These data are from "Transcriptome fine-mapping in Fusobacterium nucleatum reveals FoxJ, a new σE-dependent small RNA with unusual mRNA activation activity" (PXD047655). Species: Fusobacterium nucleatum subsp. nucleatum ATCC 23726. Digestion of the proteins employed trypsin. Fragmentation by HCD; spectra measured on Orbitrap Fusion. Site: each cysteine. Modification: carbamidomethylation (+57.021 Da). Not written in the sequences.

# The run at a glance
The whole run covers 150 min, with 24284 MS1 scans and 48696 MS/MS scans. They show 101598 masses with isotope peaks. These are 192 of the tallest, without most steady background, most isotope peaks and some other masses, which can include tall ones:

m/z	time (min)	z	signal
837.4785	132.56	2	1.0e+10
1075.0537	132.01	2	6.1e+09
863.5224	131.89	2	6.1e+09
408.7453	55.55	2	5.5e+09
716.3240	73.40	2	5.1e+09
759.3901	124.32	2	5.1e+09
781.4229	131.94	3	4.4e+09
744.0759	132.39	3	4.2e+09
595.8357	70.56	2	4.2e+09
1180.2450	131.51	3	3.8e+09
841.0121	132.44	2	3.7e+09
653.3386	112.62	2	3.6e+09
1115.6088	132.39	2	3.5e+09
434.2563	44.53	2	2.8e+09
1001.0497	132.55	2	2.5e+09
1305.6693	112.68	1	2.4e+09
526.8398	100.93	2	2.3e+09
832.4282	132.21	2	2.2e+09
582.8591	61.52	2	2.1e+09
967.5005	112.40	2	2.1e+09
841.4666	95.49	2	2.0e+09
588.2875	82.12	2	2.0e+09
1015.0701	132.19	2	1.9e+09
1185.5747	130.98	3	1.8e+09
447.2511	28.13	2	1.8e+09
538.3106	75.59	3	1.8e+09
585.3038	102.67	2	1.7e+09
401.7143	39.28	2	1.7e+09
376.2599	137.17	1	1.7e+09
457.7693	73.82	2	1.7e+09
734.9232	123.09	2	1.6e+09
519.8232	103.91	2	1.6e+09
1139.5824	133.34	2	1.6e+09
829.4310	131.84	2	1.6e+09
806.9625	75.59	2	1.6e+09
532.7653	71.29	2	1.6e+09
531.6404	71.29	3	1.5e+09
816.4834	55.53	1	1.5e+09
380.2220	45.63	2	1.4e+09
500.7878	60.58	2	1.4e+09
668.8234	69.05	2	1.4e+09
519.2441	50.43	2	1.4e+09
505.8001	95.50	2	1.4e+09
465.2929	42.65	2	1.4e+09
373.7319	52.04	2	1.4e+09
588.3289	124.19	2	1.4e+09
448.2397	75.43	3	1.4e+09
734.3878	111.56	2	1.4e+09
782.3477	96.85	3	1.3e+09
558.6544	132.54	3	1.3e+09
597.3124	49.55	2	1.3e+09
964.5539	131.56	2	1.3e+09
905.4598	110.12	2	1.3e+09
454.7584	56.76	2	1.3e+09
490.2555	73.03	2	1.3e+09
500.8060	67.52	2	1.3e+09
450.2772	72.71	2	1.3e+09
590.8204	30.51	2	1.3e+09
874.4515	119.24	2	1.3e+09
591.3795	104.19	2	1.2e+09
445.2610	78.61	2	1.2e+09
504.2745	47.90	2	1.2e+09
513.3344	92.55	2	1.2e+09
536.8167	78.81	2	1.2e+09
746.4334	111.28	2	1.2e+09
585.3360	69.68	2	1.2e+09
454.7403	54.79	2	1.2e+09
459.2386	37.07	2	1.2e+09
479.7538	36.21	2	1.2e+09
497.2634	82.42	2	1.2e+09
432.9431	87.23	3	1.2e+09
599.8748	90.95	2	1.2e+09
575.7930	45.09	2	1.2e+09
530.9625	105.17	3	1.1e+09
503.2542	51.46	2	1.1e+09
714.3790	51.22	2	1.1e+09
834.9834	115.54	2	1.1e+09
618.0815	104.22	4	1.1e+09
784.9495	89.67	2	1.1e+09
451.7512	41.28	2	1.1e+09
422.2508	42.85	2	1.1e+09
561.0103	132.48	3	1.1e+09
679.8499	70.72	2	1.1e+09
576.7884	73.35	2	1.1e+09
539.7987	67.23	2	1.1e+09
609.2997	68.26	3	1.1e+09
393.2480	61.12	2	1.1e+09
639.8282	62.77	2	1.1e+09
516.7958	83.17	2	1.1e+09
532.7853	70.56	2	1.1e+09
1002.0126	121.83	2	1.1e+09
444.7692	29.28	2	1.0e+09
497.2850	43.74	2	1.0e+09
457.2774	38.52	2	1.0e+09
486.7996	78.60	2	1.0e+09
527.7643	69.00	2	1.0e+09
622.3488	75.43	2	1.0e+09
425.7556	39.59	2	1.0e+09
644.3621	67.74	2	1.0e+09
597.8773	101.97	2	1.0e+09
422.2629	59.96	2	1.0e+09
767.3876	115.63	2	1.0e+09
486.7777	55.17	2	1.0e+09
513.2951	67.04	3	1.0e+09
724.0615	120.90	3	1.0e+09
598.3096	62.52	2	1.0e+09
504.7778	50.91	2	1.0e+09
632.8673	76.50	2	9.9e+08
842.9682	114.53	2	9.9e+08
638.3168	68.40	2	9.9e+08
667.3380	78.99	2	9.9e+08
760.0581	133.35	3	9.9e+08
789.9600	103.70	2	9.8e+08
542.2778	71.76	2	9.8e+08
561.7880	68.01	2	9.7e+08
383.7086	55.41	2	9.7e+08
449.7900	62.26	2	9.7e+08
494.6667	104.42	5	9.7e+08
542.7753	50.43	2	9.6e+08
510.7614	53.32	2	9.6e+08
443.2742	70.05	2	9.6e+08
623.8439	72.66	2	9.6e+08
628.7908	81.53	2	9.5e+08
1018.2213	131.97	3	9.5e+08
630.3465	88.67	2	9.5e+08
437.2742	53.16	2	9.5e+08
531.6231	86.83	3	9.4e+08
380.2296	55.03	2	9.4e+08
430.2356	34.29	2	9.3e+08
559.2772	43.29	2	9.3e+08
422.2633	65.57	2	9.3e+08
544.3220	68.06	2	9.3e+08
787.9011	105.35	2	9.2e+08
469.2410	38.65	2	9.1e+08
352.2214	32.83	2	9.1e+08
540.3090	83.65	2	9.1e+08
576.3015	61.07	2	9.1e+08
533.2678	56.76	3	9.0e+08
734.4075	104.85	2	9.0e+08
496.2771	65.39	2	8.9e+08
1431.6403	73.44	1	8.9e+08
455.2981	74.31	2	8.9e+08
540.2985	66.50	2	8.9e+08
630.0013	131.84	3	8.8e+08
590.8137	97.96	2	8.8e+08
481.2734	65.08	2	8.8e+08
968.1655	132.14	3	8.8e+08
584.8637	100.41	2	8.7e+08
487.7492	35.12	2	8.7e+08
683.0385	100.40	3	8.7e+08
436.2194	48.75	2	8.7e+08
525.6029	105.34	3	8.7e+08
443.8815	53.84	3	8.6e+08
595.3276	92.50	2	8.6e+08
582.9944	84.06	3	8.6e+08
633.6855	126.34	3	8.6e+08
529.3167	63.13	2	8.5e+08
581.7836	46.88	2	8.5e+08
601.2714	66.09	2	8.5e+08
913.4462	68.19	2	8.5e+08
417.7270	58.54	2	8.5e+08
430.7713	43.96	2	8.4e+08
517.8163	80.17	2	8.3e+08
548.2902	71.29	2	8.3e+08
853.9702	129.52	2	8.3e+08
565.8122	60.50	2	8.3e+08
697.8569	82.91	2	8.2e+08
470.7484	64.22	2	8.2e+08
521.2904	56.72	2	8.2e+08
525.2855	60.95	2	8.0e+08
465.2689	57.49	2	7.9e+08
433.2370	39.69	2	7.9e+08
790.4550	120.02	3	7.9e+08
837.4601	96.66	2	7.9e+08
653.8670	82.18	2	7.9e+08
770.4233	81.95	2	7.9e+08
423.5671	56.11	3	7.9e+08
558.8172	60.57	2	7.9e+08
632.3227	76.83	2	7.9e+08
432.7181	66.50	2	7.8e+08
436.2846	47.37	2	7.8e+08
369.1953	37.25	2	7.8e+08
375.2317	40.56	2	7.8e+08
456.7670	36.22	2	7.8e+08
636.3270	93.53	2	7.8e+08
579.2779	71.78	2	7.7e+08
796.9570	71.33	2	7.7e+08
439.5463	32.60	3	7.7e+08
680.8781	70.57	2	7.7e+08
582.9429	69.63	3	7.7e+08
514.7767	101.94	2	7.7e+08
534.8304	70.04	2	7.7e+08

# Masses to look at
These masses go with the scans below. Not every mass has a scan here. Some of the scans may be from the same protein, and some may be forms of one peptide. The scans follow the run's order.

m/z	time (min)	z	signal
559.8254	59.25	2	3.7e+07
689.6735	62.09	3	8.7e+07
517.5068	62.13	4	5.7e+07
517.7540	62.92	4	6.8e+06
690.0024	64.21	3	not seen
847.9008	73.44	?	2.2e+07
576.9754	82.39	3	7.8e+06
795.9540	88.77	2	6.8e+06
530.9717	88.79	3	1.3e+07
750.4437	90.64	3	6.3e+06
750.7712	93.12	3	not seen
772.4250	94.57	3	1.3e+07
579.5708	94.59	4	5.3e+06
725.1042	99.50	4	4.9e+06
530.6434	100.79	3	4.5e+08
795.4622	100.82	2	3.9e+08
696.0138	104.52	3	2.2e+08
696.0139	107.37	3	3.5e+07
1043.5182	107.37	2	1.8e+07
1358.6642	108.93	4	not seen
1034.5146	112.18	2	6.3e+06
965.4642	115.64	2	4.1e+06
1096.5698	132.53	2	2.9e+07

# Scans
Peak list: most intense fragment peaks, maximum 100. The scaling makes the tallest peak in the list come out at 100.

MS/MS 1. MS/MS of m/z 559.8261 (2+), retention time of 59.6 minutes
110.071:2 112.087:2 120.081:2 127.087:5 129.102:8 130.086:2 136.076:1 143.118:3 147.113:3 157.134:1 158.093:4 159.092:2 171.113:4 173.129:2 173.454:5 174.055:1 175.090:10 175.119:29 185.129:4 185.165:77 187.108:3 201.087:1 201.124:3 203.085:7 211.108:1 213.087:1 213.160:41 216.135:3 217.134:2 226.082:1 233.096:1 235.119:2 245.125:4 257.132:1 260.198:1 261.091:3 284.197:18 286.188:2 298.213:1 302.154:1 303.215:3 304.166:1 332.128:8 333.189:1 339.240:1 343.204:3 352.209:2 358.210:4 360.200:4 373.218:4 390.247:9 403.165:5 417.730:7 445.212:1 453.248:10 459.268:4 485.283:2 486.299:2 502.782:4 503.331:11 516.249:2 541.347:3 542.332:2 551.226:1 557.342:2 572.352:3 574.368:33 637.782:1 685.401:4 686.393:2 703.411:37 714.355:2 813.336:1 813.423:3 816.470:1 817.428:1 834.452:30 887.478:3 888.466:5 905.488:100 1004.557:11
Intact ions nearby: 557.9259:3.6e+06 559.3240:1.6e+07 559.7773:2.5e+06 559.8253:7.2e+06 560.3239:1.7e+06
Suggested sequence: IVAMEALSKR selected as M+1 (confidence 80%) / LVAMEALSKR selected as M+1 (confidence 15%)
Annotation for the leading candidate:
* 112.09 = imm R-NH3
* 143.12 = VA-CO internal
* 157.13 = AL-CO internal
* 158.09 = y(1)-NH3
* 171.11 = VA internal
* 173.13 = LS-CO internal
* 175.09 = AM-CO internal
* 175.12 = y(1)
* 185.13 = AL internal
* 185.17 = a(2)
* 201.09 = EA internal
* 201.12 = LS internal
* 203.09 = AM internal
* 213.16 = b(2)
* 216.14 = SK internal
* 233.10 = ME-CO internal
* 261.09 = ME internal
* 284.20 = b(3)
* 286.19 = y(2)-NH3
* 302.15 = VAM internal
* 303.22 = y(2)
* 332.13 = AME internal
* 343.20 = y(6)-H2O²⁺
* 352.21 = y(6)²⁺
* 373.22 = y(3)-NH3
* 390.25 = y(3)
* 403.17 = AMEA internal
* 417.73 = y(7)²⁺
* 445.21 = MEAL internal
* 453.25 = y(8)²⁺
* 486.30 = y(4)-NH3
* 502.78 = y(9)²⁺
* 503.33 = y(4)
* 557.34 = y(5)-NH3
* 574.37 = y(5)
* 685.40 = y(6)-H2O
* 703.41 = y(6)
* 817.43 = y(7)-NH3
* 834.45 = y(7)
* 887.48 = y(8)-H2O
* 888.47 = y(8)-NH3
* 905.49 = y(8)
* 1004.56 = y(9)

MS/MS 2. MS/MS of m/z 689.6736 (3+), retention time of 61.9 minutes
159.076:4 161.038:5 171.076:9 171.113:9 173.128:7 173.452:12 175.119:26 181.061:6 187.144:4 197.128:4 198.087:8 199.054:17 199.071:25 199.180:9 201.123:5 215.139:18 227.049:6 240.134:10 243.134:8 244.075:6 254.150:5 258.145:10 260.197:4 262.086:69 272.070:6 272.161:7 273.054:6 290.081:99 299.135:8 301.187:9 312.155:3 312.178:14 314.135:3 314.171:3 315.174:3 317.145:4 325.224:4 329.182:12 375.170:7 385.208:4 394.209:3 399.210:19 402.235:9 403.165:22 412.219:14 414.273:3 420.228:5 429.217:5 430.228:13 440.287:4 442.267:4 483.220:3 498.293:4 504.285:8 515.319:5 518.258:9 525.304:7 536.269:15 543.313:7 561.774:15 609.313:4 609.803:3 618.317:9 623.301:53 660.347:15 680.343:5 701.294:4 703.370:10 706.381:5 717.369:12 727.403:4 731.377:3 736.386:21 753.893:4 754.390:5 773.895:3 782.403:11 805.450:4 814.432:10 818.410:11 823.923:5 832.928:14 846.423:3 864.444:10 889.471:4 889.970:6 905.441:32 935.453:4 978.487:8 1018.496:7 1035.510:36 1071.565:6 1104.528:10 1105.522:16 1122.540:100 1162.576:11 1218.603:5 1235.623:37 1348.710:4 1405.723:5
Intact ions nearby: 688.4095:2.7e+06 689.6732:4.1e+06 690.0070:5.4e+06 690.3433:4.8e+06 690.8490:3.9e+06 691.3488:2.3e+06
Suggested sequence: CEITGTGLISGNQISHSHR (confidence 99%)
Annotation:
* 159.08 = TG internal
* 171.11 = GL internal
* 173.13 = IS-CO internal
* 175.12 = y(1)
* 187.14 = IT-CO internal
* 197.13 = IT-H2O internal
* 201.12 = IS internal
* 215.14 = IT internal
* 240.13 = ISG-H2O internal
* 243.13 = EI internal
* 254.15 = ITG-H2O internal
* 258.15 = ISG internal
* 262.09 = a(2)
* 272.07 = b(2)-H2O
* 272.16 = ITG internal
* 290.08 = b(2)
* 312.16 = y(5)²⁺
* 312.18 = y(2)
* 317.15 = TGTG internal
* 329.18 = QIS internal
* 375.17 = a(3)
* 399.21 = y(3)
* 403.17 = b(3)
* 518.26 = y(9)²⁺
* 536.27 = y(4)
* 561.77 = y(10)²⁺
* 609.31 = y(11)-H2O²⁺
* 609.80 = y(11)-NH3²⁺
* 618.32 = y(11)²⁺
* 623.30 = y(5)
* 701.29 = b(7)-H2O
* 703.37 = y(13)²⁺
* 736.39 = y(6)
* 753.89 = y(14)²⁺
* 754.39 = y(14)²⁺ M+1
* 773.90 = y(15)-NH3²⁺
* 782.40 = y(15)²⁺
* 823.92 = y(16)-H2O²⁺
* 832.93 = y(16)²⁺
* 864.44 = y(7)
* 889.47 = y(17)²⁺
* 889.97 = y(17)²⁺ M+1
* 978.49 = y(8)
* 1035.51 = y(9)
* 1104.53 = y(10)-H2O
* 1105.52 = y(10)-NH3
* 1122.54 = y(10)
* 1218.60 = y(11)-NH3
* 1235.62 = y(11)
* 1348.71 = y(12)
* 1405.72 = y(13)

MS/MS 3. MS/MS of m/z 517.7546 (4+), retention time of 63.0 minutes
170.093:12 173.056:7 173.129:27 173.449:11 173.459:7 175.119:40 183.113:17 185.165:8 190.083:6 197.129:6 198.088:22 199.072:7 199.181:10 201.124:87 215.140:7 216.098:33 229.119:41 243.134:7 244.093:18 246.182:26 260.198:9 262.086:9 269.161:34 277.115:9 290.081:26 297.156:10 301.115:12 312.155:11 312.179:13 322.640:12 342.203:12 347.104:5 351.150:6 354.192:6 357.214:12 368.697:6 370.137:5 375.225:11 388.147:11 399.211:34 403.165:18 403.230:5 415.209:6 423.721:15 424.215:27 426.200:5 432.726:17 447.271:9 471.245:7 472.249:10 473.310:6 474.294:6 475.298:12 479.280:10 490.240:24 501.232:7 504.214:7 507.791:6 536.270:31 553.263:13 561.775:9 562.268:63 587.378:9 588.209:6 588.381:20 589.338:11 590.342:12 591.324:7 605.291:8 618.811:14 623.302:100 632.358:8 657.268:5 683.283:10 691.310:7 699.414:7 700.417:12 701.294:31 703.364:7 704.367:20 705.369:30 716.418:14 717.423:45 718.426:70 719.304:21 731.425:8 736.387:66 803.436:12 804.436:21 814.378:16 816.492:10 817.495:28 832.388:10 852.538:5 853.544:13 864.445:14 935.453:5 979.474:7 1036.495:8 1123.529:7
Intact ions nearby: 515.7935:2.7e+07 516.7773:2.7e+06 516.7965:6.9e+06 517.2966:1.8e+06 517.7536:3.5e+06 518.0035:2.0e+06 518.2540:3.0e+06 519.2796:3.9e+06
Relative to scan 2, the neutral mass is about 0.99 Da heavier. The peaks in common include scan 2's y(1), y(2), y(3), y(4), y(5), y(5)²⁺, y(6) and y(7). Moved by the same mass, divided by the ion's charge: scan 2's y(8) to 979.47, y(9) to 1036.50, y(10) to 1123.53, y(10)²⁺ to 562.27, y(11)²⁺ to 618.81.
Suggested sequence: CEITGTGLISGN(deam)QISHSHR (confidence 99%)
Annotation:
* 175.12 = y(1)
* 198.09 = GTG-H2O internal
* 216.10 = GTG internal
* 262.09 = a(2)
* 290.08 = b(2)
* 301.12 = GN(deam)Q internal
* 312.16 = y(5)²⁺
* 312.18 = y(2)
* 368.70 = y(6)²⁺
* 388.15 = SGN(deam)Q internal
* 399.21 = y(3)
* 403.17 = b(3)
* 423.72 = y(7)-H2O²⁺
* 424.22 = y(7)-NH3²⁺
* 432.73 = y(7)²⁺
* 490.24 = y(8)²⁺
* 504.21 = b(4)
* 536.27 = y(4)
* 553.26 = y(10)-H2O²⁺
* 562.27 = y(10)²⁺
* 605.29 = y(5)-H2O
* 618.81 = y(11)²⁺
* 623.30 = y(5)
* 691.31 = a(7)
* 701.29 = b(7)-H2O
* 719.30 = b(7)
* 736.39 = y(6)
* 814.38 = b(8)-H2O
* 832.39 = b(8)
* 864.45 = y(7)
* 979.47 = y(8)
* 1036.50 = y(9)
* 1123.53 = y(10)

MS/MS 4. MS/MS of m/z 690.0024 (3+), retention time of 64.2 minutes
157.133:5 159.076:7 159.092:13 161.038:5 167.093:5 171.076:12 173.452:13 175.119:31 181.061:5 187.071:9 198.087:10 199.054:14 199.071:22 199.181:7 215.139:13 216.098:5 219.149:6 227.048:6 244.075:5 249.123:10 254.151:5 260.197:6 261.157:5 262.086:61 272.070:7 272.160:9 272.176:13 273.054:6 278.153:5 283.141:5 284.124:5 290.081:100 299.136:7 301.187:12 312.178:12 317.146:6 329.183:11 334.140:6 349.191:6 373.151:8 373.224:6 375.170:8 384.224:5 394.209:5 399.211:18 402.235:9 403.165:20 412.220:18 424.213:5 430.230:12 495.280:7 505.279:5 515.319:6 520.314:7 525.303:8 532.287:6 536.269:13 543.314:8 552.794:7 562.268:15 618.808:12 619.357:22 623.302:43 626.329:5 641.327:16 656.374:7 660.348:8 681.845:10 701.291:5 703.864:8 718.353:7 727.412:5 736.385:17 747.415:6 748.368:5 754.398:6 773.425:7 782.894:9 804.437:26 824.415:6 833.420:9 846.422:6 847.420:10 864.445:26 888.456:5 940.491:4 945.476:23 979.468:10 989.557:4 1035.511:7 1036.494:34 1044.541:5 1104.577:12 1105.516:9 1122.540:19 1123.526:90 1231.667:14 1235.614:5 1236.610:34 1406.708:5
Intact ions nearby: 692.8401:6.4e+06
Same neutral mass as scan 3, in a different charge state. Shared peaks include scan 3's y(5), y(6), y(7), y(8), y(9), y(10), y(10)²⁺ and y(11)²⁺.
Suggested sequence: CEITGTGLISGN(deam)QISHSHR (confidence 99%)
Annotation:
* 159.08 = TG internal
* 175.12 = y(1)
* 198.09 = GTG-H2O internal
* 215.14 = IT internal
* 216.10 = GTG internal
* 254.15 = ITG-H2O internal
* 262.09 = a(2)
* 272.07 = b(2)-H2O
* 272.16 = ITG internal
* 290.08 = b(2)
* 312.18 = y(2)
* 317.15 = TGTG internal
* 329.18 = QIS internal
* 375.17 = a(3)
* 399.21 = y(3)
* 403.17 = b(3)
* 424.21 = y(7)-NH3²⁺
* 536.27 = y(4)
* 562.27 = y(10)²⁺
* 618.81 = y(11)²⁺
* 623.30 = y(5)
* 701.29 = b(7)-H2O
* 703.86 = y(13)²⁺
* 736.39 = y(6)
* 782.89 = y(15)²⁺
* 824.42 = y(16)-H2O²⁺
* 833.42 = y(16)²⁺
* 847.42 = y(7)-NH3
* 864.45 = y(7)
* 945.48 = b(9)
* 979.47 = y(8)
* 1036.49 = y(9)
* 1105.52 = y(10)-H2O
* 1123.53 = y(10)
* 1236.61 = y(11)
* 1406.71 = y(13)

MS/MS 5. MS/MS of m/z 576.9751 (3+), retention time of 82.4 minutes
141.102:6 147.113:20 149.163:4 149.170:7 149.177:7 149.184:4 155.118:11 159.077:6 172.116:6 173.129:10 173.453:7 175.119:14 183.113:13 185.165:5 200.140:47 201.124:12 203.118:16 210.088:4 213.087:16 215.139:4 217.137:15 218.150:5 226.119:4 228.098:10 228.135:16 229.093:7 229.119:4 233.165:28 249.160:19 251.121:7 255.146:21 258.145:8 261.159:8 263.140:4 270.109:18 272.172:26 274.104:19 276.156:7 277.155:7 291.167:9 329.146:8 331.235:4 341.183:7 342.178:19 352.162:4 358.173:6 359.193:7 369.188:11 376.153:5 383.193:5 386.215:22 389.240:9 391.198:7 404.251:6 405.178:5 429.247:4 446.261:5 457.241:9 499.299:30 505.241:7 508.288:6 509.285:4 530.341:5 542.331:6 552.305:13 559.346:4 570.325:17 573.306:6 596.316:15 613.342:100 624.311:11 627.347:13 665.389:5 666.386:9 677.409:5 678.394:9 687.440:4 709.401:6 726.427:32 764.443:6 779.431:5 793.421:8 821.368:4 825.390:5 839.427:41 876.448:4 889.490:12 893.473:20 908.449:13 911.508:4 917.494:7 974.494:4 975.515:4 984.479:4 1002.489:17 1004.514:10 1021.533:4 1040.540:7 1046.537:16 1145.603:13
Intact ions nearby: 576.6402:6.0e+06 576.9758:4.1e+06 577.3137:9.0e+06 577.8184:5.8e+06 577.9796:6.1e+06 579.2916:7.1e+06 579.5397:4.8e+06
Suggested sequence: no reliable match
Some peaks fit a peptide that may have been co-isolated: KNDVLGPDYLNLNPR, 3+, precursor 576.64. Ions: y(1) 175.12, y(2) 272.17, b(3) 358.17, y(3) 386.22, b(4) 457.24, y(4) 499.30, b(5) 570.33, y(5) 613.34, b(6) 627.35, y(6) 726.43, b(8) 839.43, y(7) 889.49, b(9) 1002.49, y(8) 1004.51

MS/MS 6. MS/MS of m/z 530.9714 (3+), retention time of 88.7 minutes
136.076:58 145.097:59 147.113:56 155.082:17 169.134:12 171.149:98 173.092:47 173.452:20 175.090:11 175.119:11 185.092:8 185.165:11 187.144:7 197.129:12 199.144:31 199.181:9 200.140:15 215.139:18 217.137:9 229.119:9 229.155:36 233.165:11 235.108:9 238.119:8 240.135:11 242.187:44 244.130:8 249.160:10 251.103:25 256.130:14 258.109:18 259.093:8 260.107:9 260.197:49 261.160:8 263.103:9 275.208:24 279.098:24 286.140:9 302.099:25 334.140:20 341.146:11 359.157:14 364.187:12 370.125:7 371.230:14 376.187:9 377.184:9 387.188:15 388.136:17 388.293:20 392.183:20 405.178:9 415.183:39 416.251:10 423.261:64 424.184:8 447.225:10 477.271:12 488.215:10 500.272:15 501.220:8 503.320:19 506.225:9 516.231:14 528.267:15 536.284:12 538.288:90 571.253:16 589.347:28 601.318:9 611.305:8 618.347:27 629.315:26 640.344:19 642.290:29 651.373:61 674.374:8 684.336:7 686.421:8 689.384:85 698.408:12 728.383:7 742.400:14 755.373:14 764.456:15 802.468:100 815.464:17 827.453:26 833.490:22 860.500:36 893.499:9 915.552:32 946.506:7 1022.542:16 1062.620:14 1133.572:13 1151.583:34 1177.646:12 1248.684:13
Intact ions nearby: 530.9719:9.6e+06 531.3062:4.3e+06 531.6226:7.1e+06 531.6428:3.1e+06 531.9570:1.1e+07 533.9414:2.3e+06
Suggested sequence: VVLKEEEILN(deam)YLK (confidence 99%)
Annotation:
* 136.08 = imm Y
* 147.11 = y(1)
* 171.15 = a(2)
* 199.14 = b(2)
* 242.19 = y(2)-H2O
* 260.20 = y(2)
* 370.13 = EEE-H2O internal
* 371.23 = LKE internal
* 387.19 = KEE internal
* 388.14 = EEE internal
* 392.18 = LN(deam)Y internal
* 423.26 = y(3)
* 500.27 = LKEE internal
* 501.22 = EEEI internal
* 516.23 = KEEE internal
* 538.29 = y(4)
* 640.34 = y(10)²⁺
* 651.37 = y(5)
* 698.41 = b(6)
* 764.46 = y(6)
* 827.45 = b(7)
* 893.50 = y(7)
* 1022.54 = y(8)
* 1133.57 = y(9)-H2O
* 1151.58 = y(9)

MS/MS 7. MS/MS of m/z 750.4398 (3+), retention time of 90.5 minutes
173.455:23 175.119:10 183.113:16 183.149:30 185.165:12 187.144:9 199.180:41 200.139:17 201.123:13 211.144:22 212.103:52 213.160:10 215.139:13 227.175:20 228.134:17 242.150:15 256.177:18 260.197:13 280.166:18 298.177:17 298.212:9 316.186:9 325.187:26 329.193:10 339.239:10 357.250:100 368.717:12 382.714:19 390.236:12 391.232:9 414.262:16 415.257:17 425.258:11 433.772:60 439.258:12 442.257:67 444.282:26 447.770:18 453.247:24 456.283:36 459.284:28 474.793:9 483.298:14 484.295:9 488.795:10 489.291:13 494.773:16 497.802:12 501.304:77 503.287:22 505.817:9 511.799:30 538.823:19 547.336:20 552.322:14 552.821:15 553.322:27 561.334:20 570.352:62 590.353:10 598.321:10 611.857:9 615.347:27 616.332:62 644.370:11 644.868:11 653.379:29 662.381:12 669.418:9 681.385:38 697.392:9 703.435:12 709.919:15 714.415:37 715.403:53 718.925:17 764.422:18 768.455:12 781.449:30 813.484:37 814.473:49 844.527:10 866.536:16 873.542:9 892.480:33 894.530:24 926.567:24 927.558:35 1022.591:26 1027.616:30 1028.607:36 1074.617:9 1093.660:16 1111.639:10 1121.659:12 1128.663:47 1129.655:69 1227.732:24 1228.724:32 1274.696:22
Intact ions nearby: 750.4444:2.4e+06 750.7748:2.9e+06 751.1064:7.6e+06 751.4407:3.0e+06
Suggested sequence: RVWKPNLQVTTLVVNGSPIK (confidence 99%)
Annotation:
* 183.11 = VT-H2O internal
* 183.15 = PI-CO internal
* 185.17 = LV-CO internal
* 187.14 = TL-CO internal
* 200.14 = NL-CO internal
* 201.12 = VT internal
* 211.14 = PI internal
* 212.10 = PN internal
* 213.16 = LV internal
* 215.14 = TL internal
* 228.13 = NL internal
* 242.15 = y(5)-H2O²⁺
* 256.18 = b(2)
* 260.20 = y(2)
* 280.17 = SPI-H2O internal
* 298.18 = SPI internal
* 316.19 = TTL internal
* 325.19 = PNL internal
* 339.24 = y(3)-H2O
* 357.25 = y(3)
* 382.71 = b(6)-NH3²⁺
* 391.23 = b(6)²⁺
* 414.26 = a(3)
* 415.26 = VTTL internal
* 439.26 = b(7)-NH3²⁺
* 442.26 = b(3)
* 444.28 = y(4)
* 447.77 = b(7)²⁺
* 453.25 = PNLQ internal
* 483.30 = y(5)-H2O
* 501.30 = y(5)
* 503.29 = b(8)-NH3²⁺
* 511.80 = b(8)²⁺
* 552.32 = b(9)-H2O²⁺
* 552.82 = b(9)-NH3²⁺
* 553.32 = b(4)-NH3
* 561.33 = b(9)²⁺
* 570.35 = b(4)
* 598.32 = y(6)-NH3
* 611.86 = b(10)²⁺
* 615.35 = y(6)
* 653.38 = b(11)-H2O²⁺
* 662.38 = b(11)²⁺
* 697.39 = y(7)-NH3
* 709.92 = b(12)-H2O²⁺
* 714.42 = y(7)
* 718.93 = b(12)²⁺
* 764.42 = b(6)-NH3
* 768.46 = b(13)²⁺
* 781.45 = b(6)
* 813.48 = y(8)
* 866.54 = a(7)
* 894.53 = b(7)
* 926.57 = y(9)
* 1022.59 = b(8)
* 1027.62 = y(10)
* 1093.66 = a(9)
* 1111.64 = y(11)-NH3
* 1121.66 = b(9)
* 1128.66 = y(11)
* 1227.73 = y(12)
Further peaks fit a co-eluting peptide: IIAENSGILSIAATK, 2+, precursor 750.94. Ions: b(2) 227.18, b(3) 298.21, y(4) 390.24, y(6) 590.35, y(7) 703.44, y(9) 873.54, y(11) 1074.62, y(13) 1274.70

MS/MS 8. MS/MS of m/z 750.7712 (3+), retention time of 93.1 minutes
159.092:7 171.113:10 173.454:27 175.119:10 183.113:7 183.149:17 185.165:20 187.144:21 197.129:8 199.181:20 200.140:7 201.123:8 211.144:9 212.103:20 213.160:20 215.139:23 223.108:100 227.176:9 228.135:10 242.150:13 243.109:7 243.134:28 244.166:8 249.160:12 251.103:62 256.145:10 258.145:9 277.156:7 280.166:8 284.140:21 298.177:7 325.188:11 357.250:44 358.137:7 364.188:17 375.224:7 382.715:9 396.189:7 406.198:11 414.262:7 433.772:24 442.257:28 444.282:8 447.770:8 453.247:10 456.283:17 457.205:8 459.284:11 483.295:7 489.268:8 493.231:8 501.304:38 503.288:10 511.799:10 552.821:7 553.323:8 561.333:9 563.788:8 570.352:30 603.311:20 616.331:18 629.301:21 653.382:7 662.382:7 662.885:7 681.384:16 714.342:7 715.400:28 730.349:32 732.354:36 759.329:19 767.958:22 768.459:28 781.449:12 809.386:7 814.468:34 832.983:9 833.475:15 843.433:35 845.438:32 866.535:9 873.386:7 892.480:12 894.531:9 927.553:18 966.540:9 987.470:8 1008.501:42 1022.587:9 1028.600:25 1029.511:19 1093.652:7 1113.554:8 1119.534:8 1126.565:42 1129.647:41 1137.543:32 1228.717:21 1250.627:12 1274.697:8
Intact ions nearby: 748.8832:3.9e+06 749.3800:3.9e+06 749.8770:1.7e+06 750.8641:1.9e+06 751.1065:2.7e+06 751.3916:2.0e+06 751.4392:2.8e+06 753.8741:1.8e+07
Relative to scan 7, this peptide measures about 0.99 Da heavier. The peaks in common include scan 7's b(8), b(8)²⁺, b(9)²⁺, b(11)²⁺, b(13)²⁺, y(3), y(4) and y(5). Moved by the same mass: that scan's y(6) to 616.33, y(7) to 715.40, y(8) to 814.47, y(9) to 927.55, y(10) to 1028.60.
Suggested sequence: RVWKPNLQVTTLVVN(deam)GSPIK (confidence 99%)
Annotation:
* 159.09 = imm W
* 242.15 = y(5)-H2O²⁺
* 280.17 = SPI-H2O internal
* 298.18 = SPI internal
* 325.19 = PNL internal
* 357.25 = y(3)
* 382.72 = b(6)-NH3²⁺
* 414.26 = a(3)
* 442.26 = b(3)
* 444.28 = y(4)
* 447.77 = b(7)²⁺
* 453.25 = PNLQ internal
* 483.30 = y(5)-H2O
* 501.30 = y(5)
* 503.29 = b(8)-NH3²⁺
* 511.80 = b(8)²⁺
* 552.82 = b(9)-NH3²⁺
* 553.32 = b(4)-NH3
* 561.33 = b(9)²⁺
* 570.35 = b(4)
* 616.33 = y(6)
* 653.38 = b(11)-H2O²⁺
* 662.38 = b(11)²⁺
* 662.89 = b(11)²⁺ M+1
* 715.40 = y(7)
* 768.46 = b(13)²⁺
* 781.45 = b(6)
* 814.47 = y(8)
* 866.54 = a(7)
* 894.53 = b(7)
* 927.55 = y(9)
* 1022.59 = b(8)
* 1028.60 = y(10)
* 1129.65 = y(11)
* 1228.72 = y(12)

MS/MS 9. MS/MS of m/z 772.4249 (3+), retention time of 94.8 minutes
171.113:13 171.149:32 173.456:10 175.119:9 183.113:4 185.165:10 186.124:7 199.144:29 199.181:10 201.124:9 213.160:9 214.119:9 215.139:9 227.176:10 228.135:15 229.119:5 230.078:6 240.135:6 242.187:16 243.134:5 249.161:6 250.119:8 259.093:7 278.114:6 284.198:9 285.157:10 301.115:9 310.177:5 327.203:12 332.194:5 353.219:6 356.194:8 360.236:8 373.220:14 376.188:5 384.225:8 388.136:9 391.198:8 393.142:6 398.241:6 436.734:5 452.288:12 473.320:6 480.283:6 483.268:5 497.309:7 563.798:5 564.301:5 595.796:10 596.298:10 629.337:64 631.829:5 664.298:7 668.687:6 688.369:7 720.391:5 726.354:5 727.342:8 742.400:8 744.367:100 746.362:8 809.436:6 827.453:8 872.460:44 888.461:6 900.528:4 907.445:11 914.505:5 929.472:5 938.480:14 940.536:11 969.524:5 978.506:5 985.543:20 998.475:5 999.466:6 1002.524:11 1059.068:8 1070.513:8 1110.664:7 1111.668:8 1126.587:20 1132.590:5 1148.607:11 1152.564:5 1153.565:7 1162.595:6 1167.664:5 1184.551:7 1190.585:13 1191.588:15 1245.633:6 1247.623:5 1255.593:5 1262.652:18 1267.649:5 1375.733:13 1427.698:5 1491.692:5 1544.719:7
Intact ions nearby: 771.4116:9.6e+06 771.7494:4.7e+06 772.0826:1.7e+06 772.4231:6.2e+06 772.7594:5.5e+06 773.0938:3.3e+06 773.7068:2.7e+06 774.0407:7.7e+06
Compared with scan 6, the neutral mass is about 724.36 Da heavier. Shared peaks include that scan's b(2) and b(7). Moved by the same mass, divided by the ion's charge: that scan's y(4) to 1262.65 (y(11) here), y(5) to 1375.73 (y(12) here), y(10)²⁺ to 1002.52 (y(17)²⁺ here).
Suggested sequence: VVLKEEEILNYLKN(deam)GAQPTR (confidence 99%)
Annotation:
* 171.15 = a(2)
* 175.12 = y(1)
* 185.17 = VL-CO internal
* 199.14 = b(2)
* 199.18 = IL-CO internal
* 213.16 = VL internal
* 215.14 = EI-CO internal
* 227.18 = IL internal
* 228.14 = LN internal
* 242.19 = LK internal
* 243.13 = EI internal
* 250.12 = NY-CO internal
* 259.09 = EE internal
* 278.11 = NY internal
* 356.19 = y(3)-NH3
* 373.22 = y(3)
* 388.14 = EEE internal
* 391.20 = LNY internal
* 436.73 = y(8)²⁺
* 483.27 = y(4)-H2O
* 629.34 = y(6)
* 631.83 = y(11)²⁺
* 668.69 = y(17)³⁺
* 688.37 = y(12)²⁺
* 726.35 = y(7)-H2O
* 727.34 = y(7)-NH3
* 744.37 = y(7)
* 809.44 = y(14)²⁺
* 827.45 = b(7)
* 872.46 = y(8)
* 929.47 = y(16)-H2O²⁺
* 938.48 = y(16)²⁺
* 940.54 = b(8)
* 985.54 = y(9)
* 1002.52 = y(17)²⁺
* 1059.07 = y(18)²⁺
* 1148.61 = y(10)
* 1167.66 = b(10)
* 1245.63 = y(11)-NH3
* 1262.65 = y(11)
* 1375.73 = y(12)

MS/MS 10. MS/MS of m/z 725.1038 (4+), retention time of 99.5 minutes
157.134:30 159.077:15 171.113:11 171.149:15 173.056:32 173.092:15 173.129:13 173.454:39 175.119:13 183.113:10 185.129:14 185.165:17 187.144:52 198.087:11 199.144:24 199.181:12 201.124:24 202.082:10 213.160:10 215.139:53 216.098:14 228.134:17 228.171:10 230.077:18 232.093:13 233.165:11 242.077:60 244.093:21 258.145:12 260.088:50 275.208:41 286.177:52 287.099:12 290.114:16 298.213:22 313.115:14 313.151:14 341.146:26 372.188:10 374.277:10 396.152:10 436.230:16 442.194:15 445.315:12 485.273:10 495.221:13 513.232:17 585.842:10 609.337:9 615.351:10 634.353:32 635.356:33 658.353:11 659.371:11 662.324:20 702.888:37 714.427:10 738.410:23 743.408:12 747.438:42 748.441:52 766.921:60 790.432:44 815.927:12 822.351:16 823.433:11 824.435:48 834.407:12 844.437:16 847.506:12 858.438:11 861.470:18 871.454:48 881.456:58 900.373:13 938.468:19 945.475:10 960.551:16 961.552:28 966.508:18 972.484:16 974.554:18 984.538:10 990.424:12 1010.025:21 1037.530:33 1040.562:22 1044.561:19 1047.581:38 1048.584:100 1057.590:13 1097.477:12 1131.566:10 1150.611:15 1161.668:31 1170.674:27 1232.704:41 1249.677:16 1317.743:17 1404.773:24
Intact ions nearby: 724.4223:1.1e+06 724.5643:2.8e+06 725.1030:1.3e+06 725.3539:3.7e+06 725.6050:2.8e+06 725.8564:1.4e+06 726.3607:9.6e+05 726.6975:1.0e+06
Suggested sequence: unassigned

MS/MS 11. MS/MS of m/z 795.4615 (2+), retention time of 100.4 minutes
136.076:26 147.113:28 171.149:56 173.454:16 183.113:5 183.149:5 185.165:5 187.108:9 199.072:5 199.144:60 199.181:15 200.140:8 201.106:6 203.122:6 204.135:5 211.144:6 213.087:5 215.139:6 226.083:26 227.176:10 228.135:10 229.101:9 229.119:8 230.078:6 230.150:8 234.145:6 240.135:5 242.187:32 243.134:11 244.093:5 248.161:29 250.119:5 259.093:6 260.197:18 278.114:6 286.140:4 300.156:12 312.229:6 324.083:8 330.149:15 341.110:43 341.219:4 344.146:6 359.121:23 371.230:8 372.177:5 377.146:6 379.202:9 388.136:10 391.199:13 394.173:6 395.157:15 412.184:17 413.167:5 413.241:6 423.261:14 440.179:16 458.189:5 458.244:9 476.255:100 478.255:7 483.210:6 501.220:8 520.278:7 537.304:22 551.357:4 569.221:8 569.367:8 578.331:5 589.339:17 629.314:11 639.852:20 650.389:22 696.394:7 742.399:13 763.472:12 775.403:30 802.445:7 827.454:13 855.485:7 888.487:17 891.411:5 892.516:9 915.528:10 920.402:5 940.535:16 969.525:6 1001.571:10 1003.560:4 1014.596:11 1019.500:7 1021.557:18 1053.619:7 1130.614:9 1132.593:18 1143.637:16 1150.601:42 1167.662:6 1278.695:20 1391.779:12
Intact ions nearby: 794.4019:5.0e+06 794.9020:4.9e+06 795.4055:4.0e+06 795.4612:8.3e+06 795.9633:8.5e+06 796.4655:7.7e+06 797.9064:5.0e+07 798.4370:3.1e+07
Against scan 6, the neutral mass is about 0.98 Da lighter. Shared peaks include that scan's b(2), b(7), y(1), y(2) and y(3). Moved by the same mass: that scan's y(4) to 537.30, y(5) to 650.39, y(6) to 763.47, y(7) to 892.52, y(8) to 1021.56.
Suggested sequence: VVLKEEEILNYLK (confidence 99%)
Annotation:
* 136.08 = imm Y
* 147.11 = y(1)
* 171.15 = a(2)
* 199.14 = b(2)
* 242.19 = y(2)-H2O
* 260.20 = y(2)
* 312.23 = b(3)
* 341.22 = ILN internal
* 371.23 = LKE internal
* 372.18 = EEI internal
* 388.14 = EEE internal
* 391.20 = LNY internal
* 423.26 = y(3)
* 501.22 = EEEI internal
* 520.28 = y(4)-NH3
* 537.30 = y(4)
* 551.36 = b(5)-H2O
* 569.37 = b(5)
* 639.85 = y(10)²⁺
* 650.39 = y(5)
* 696.39 = y(11)²⁺
* 763.47 = y(6)
* 827.45 = b(7)
* 892.52 = y(7)
* 940.54 = b(8)
* 1021.56 = y(8)
* 1053.62 = b(9)
* 1132.59 = y(9)-H2O
* 1150.60 = y(9)
* 1167.66 = b(10)
* 1278.70 = y(10)
* 1391.78 = y(11)

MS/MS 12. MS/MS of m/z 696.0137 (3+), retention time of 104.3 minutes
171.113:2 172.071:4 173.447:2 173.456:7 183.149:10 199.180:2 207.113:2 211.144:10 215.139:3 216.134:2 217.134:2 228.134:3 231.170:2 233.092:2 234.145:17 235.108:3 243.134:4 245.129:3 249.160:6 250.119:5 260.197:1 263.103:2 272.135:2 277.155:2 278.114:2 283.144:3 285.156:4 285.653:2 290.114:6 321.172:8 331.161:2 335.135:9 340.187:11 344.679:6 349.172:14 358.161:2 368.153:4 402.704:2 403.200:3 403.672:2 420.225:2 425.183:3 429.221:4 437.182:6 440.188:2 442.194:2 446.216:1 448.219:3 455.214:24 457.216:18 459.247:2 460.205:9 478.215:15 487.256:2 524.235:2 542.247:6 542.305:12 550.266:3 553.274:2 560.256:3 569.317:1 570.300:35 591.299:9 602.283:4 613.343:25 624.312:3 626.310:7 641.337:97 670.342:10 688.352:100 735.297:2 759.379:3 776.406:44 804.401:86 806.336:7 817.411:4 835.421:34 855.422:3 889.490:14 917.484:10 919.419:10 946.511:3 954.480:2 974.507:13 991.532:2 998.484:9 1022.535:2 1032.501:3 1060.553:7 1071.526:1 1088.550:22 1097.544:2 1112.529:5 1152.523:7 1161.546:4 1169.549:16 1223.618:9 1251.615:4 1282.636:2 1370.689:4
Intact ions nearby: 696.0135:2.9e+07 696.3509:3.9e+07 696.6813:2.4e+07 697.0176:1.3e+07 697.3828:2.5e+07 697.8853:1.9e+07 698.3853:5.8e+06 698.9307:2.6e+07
Suggested sequence: RDGGAIAYLGNYFPLEDSK (confidence 99%)
Annotation:
* 171.11 = LG internal
* 172.07 = GN internal
* 183.15 = PL-CO internal
* 207.11 = AY-CO internal
* 211.14 = PL internal
* 215.14 = LE-CO internal
* 216.13 = y(2)-H2O
* 217.13 = FP-CO internal
* 234.15 = y(2)
* 235.11 = AY internal
* 243.13 = LE internal
* 245.13 = FP internal
* 249.16 = YL-CO internal
* 250.12 = NY-CO internal
* 272.14 = b(2)
* 277.16 = YL internal
* 278.11 = NY internal
* 285.16 = LGN internal
* 285.65 = b(6)²⁺
* 321.17 = b(7)²⁺
* 331.16 = y(3)-H2O
* 335.14 = GNY internal
* 340.19 = PLE internal
* 344.68 = y(6)²⁺
* 349.17 = y(3)
* 358.16 = LED internal
* 402.70 = b(8)²⁺
* 425.18 = NYF internal
* 429.22 = a(5)
* 440.19 = b(5)-NH3
* 448.22 = YLGN internal
* 455.21 = PLED internal
* 457.22 = b(5)
* 459.25 = b(9)²⁺
* 460.21 = y(4)-H2O
* 478.22 = y(4)
* 487.26 = FPLE internal
* 542.25 = PLEDS internal
* 542.31 = a(6)
* 553.27 = b(6)-NH3
* 570.30 = b(6)
* 591.30 = y(5)
* 613.34 = a(7)
* 624.31 = b(7)-NH3
* 626.31 = b(12)²⁺
* 641.34 = b(7)
* 670.34 = y(6)-H2O
* 688.35 = y(6)
* 776.41 = a(8)
* 804.40 = b(8)
* 817.41 = y(7)-H2O
* 835.42 = y(7)
* 889.49 = a(9)
* 917.48 = b(9)
* 946.51 = a(10)
* 974.51 = b(10)
* 998.48 = y(8)
* 1060.55 = a(11)
* 1071.53 = b(11)-NH3
* 1088.55 = b(11)
* 1112.53 = y(9)
* 1152.52 = y(10)-NH3
* 1169.55 = y(10)
* 1223.62 = a(12)
* 1251.62 = b(12)
* 1282.64 = y(11)

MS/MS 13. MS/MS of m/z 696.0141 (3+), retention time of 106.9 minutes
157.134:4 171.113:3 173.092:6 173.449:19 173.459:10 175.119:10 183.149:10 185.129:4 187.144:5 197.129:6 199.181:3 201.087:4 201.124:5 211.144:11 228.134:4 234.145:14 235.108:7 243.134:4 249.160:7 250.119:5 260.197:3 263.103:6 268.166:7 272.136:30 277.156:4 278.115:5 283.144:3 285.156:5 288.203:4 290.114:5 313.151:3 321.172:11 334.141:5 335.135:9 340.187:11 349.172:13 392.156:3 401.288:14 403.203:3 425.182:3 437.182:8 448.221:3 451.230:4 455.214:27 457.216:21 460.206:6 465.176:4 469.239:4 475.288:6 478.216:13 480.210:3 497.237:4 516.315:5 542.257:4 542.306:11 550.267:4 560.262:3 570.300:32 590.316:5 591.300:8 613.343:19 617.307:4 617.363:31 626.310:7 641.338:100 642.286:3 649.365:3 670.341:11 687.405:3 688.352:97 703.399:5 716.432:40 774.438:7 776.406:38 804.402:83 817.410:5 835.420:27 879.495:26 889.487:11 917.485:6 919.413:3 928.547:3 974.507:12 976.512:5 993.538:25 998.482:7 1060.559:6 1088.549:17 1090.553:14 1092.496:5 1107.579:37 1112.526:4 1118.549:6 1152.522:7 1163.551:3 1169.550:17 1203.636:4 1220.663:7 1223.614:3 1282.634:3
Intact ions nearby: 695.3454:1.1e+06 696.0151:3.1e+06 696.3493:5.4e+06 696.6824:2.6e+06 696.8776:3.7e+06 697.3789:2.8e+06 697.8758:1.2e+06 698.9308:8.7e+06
The same precursor as scan 12, but 3 min later. The peaks in common include scan 12's y(4), y(5), y(6), y(7), y(8), y(9), y(10) and y(11).
Suggested sequence: RDGGAIAYLGNYFPLEDSK (confidence 99%)
Annotation:
* 157.13 = AI-CO internal
* 171.11 = LG internal
* 183.15 = PL-CO internal
* 185.13 = AI internal
* 211.14 = PL internal
* 234.15 = y(2)
* 235.11 = AY internal
* 243.13 = LE internal
* 249.16 = YL-CO internal
* 250.12 = NY-CO internal
* 272.14 = b(2)
* 277.16 = YL internal
* 278.12 = NY internal
* 285.16 = LGN internal
* 321.17 = b(7)²⁺
* 335.14 = GNY internal
* 340.19 = PLE internal
* 349.17 = y(3)
* 425.18 = NYF internal
* 448.22 = YLGN internal
* 455.21 = PLED internal
* 457.22 = b(5)
* 460.21 = y(4)-H2O
* 478.22 = y(4)
* 542.31 = a(6)
* 570.30 = b(6)
* 591.30 = y(5)
* 613.34 = a(7)
* 617.31 = b(12)-H2O²⁺
* 626.31 = b(12)²⁺
* 641.34 = b(7)
* 670.34 = y(6)-H2O
* 688.35 = y(6)
* 776.41 = a(8)
* 804.40 = b(8)
* 817.41 = y(7)-H2O
* 835.42 = y(7)
* 889.49 = a(9)
* 917.49 = b(9)
* 974.51 = b(10)
* 998.48 = y(8)
* 1060.56 = a(11)
* 1088.55 = b(11)
* 1112.53 = y(9)
* 1152.52 = y(10)-NH3
* 1169.55 = y(10)
* 1282.63 = y(11)

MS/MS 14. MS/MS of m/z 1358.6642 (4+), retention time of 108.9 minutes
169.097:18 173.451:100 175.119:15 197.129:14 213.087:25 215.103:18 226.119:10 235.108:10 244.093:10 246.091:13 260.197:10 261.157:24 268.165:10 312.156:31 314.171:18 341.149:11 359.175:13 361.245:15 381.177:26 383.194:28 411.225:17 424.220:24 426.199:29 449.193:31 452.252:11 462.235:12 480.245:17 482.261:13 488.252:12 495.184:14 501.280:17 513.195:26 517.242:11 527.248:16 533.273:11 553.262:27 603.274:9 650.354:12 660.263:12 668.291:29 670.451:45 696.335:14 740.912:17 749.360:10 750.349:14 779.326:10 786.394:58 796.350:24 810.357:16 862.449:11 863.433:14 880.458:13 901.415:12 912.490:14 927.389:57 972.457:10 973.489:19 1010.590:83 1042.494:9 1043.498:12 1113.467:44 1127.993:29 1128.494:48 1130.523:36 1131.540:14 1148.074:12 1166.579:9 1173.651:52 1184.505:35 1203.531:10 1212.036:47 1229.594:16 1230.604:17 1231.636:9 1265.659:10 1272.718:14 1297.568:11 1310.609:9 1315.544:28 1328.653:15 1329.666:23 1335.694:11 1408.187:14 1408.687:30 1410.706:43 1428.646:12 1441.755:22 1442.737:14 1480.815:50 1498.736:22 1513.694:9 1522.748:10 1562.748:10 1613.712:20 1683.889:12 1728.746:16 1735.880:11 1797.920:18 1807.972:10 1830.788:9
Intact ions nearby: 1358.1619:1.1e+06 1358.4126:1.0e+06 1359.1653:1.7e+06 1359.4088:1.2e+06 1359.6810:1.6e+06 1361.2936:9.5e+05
Suggested sequence: unknown

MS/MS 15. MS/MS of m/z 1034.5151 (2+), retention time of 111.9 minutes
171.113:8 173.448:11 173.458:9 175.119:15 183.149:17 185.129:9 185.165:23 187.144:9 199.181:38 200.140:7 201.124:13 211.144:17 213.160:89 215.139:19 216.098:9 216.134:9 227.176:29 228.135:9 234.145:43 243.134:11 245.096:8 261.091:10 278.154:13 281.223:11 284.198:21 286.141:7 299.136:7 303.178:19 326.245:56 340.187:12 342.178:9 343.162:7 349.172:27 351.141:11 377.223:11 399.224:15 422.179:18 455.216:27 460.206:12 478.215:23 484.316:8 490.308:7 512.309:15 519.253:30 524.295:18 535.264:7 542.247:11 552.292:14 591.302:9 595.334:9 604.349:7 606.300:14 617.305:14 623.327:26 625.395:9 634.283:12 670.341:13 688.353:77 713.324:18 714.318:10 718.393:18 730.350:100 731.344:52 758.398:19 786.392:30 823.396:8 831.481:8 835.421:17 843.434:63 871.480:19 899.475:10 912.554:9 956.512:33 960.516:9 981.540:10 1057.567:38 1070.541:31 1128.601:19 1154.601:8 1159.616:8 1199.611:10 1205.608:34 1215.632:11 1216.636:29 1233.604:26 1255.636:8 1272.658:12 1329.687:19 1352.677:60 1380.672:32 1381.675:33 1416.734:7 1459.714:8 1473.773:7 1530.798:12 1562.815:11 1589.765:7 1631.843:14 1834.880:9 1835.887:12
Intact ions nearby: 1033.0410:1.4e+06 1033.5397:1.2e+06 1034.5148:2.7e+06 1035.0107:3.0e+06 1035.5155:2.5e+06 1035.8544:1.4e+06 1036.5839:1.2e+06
Compared with scan 12, this peptide measures about 18.00 Da lighter. The peaks in common include scan 12's y(2), y(3), y(4), y(5), y(6) and y(7). Moved by the same mass: scan 12's b(6) to 552.29, b(7) to 623.33, b(8) to 786.39, b(9) to 899.48, b(11) to 1070.54.
Suggested sequence: RD(-h2o)GGAIAYLGNYFPLEDSK (confidence 85%) / something else (confidence 15%)
Annotation:
* 216.13 = y(2)-H2O
* 234.15 = y(2)
* 340.19 = PLE internal
* 349.17 = y(3)
* 351.14 = b(4)-NH3
* 422.18 = b(5)-NH3
* 455.22 = PLED internal
* 460.21 = y(4)-H2O
* 478.22 = y(4)
* 524.30 = a(6)
* 535.26 = b(6)-NH3
* 542.25 = PLEDS internal
* 552.29 = b(6)
* 591.30 = y(5)
* 595.33 = a(7)
* 606.30 = b(7)-NH3
* 617.31 = b(12)²⁺
* 623.33 = b(7)
* 670.34 = y(6)-H2O
* 688.35 = y(6)
* 758.40 = a(8)
* 786.39 = b(8)
* 835.42 = y(7)
* 871.48 = a(9)
* 899.48 = b(9)
* 1070.54 = b(11)
* 1205.61 = a(12)
* 1233.60 = b(12)
* 1352.68 = a(13)
* 1380.67 = b(13)
* 1381.68 = b(13) M+1
* 1459.71 = b(14)-H2O
* 1834.88 = b(17)
* 1835.89 = b(17) M+1

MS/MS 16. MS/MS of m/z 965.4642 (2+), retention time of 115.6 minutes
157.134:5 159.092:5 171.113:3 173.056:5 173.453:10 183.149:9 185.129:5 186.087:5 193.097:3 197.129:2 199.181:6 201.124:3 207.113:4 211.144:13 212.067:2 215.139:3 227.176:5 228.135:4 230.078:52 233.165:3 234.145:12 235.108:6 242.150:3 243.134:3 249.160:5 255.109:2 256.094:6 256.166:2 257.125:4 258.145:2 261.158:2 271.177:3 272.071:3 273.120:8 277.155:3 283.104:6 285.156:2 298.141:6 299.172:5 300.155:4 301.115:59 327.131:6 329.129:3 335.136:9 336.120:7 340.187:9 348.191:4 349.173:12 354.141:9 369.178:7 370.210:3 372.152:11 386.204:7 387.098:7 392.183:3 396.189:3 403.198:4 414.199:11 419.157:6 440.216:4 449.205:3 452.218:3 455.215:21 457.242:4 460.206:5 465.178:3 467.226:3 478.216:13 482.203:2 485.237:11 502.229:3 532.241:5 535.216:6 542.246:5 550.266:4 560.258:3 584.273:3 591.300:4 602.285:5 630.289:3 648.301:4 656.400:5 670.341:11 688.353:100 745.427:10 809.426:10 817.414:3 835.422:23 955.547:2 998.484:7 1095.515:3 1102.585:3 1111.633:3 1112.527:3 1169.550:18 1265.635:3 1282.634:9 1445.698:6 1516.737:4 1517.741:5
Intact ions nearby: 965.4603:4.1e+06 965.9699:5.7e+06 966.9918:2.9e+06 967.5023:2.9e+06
Against scan 12, the neutral mass is about 156.11 Da lighter. Recurring here: scan 12's y(4), y(5), y(6), y(7), y(8), y(9), y(10) and y(11). Moved by the same mass: that scan's b(5) to 301.12 (b(4) here), b(6) to 414.20 (b(5) here), b(7) to 485.24 (b(6) here), b(8) to 648.30 (b(7) here), b(12) to 1095.52 (b(11) here).
Suggested sequence: DGGAIAYLGNYFPLEDSK (confidence 99%)
Annotation:
* 157.13 = AI-CO internal
* 171.11 = LG internal
* 173.06 = b(2)
* 183.15 = PL-CO internal
* 185.13 = AI internal
* 186.09 = GGA internal
* 207.11 = AY-CO internal
* 211.14 = PL internal
* 212.07 = b(3)-H2O
* 215.14 = LE-CO internal
* 230.08 = b(3)
* 234.15 = y(2)
* 235.11 = AY internal
* 242.15 = GAI internal
* 243.13 = LE internal
* 249.16 = YL-CO internal
* 256.17 = AIA internal
* 273.12 = a(4)
* 277.16 = YL internal
* 283.10 = b(4)-H2O
* 285.16 = LGN internal
* 299.17 = GGAI internal
* 301.12 = b(4)
* 335.14 = GNY internal
* 340.19 = PLE internal
* 348.19 = IAY internal
* 349.17 = y(3)
* 386.20 = a(5)
* 396.19 = b(5)-H2O
* 414.20 = b(5)
* 455.22 = PLED internal
* 457.24 = a(6)
* 460.21 = y(4)-H2O
* 467.23 = b(6)-H2O
* 478.22 = y(4)
* 482.20 = GNYF internal
* 485.24 = b(6)
* 542.25 = PLEDS internal
* 591.30 = y(5)
* 630.29 = b(7)-H2O
* 648.30 = b(7)
* 670.34 = y(6)-H2O
* 688.35 = y(6)
* 817.41 = y(7)-H2O
* 835.42 = y(7)
* 998.48 = y(8)
* 1095.52 = b(11)
* 1112.53 = y(9)
* 1169.55 = y(10)
* 1282.63 = y(11)
* 1445.70 = y(12)
* 1516.74 = y(13)
* 1517.74 = y(13) M+1

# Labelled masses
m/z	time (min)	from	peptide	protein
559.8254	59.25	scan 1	IVAMEALSKR selected as M+1 (I or L uncertain)	rpsP
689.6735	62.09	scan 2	CEITGTGLISGNQISHSHR	rpmB
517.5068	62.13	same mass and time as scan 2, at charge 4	CEITGTGLISGNQISHSHR	rpmB
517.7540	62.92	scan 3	CEITGTGLISGN(deam)QISHSHR	rpmB
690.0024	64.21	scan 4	CEITGTGLISGN(deam)QISHSHR	rpmB
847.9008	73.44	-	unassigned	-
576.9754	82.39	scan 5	unassigned	-
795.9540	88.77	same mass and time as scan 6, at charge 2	VVLKEEEILN(deam)YLK	rpsP
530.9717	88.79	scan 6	VVLKEEEILN(deam)YLK	rpsP
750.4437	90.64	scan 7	RVWKPNLQVTTLVVNGSPIK	rpmB
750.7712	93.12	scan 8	RVWKPNLQVTTLVVN(deam)GSPIK	rpmB
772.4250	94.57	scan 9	VVLKEEEILNYLKN(deam)GAQPTR	rpsP
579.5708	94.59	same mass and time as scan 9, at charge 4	VVLKEEEILNYLKN(deam)GAQPTR	rpsP
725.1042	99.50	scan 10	unassigned	-
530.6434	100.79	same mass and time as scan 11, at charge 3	VVLKEEEILNYLK	rpsP
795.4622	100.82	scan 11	VVLKEEEILNYLK	rpsP
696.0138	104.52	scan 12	RDGGAIAYLGNYFPLEDSK	rpsP
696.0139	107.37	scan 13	RDGGAIAYLGNYFPLEDSK	rpsP
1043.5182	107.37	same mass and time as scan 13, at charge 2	RDGGAIAYLGNYFPLEDSK	rpsP
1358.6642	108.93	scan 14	unassigned	-
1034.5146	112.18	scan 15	RD(-h2o)GGAIAYLGNYFPLEDSK	rpsP
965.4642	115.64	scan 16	DGGAIAYLGNYFPLEDSK	rpsP
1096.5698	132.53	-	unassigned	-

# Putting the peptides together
- Scans 1, 6, 9, 11, 12, 13, 15 and 16: 5 peptides of Small ribosomal subunit protein bS16 (rpsP, Q8RDV8). These scans cover residues 19-66 of its 87 residues.
- Scans 2, 3, 4, 7 and 8: 2 peptides of Large ribosomal subunit protein bL28 (rpmB, Q8RDR9). These scans cover residues 4-22 and 26-45 of its 85 residues.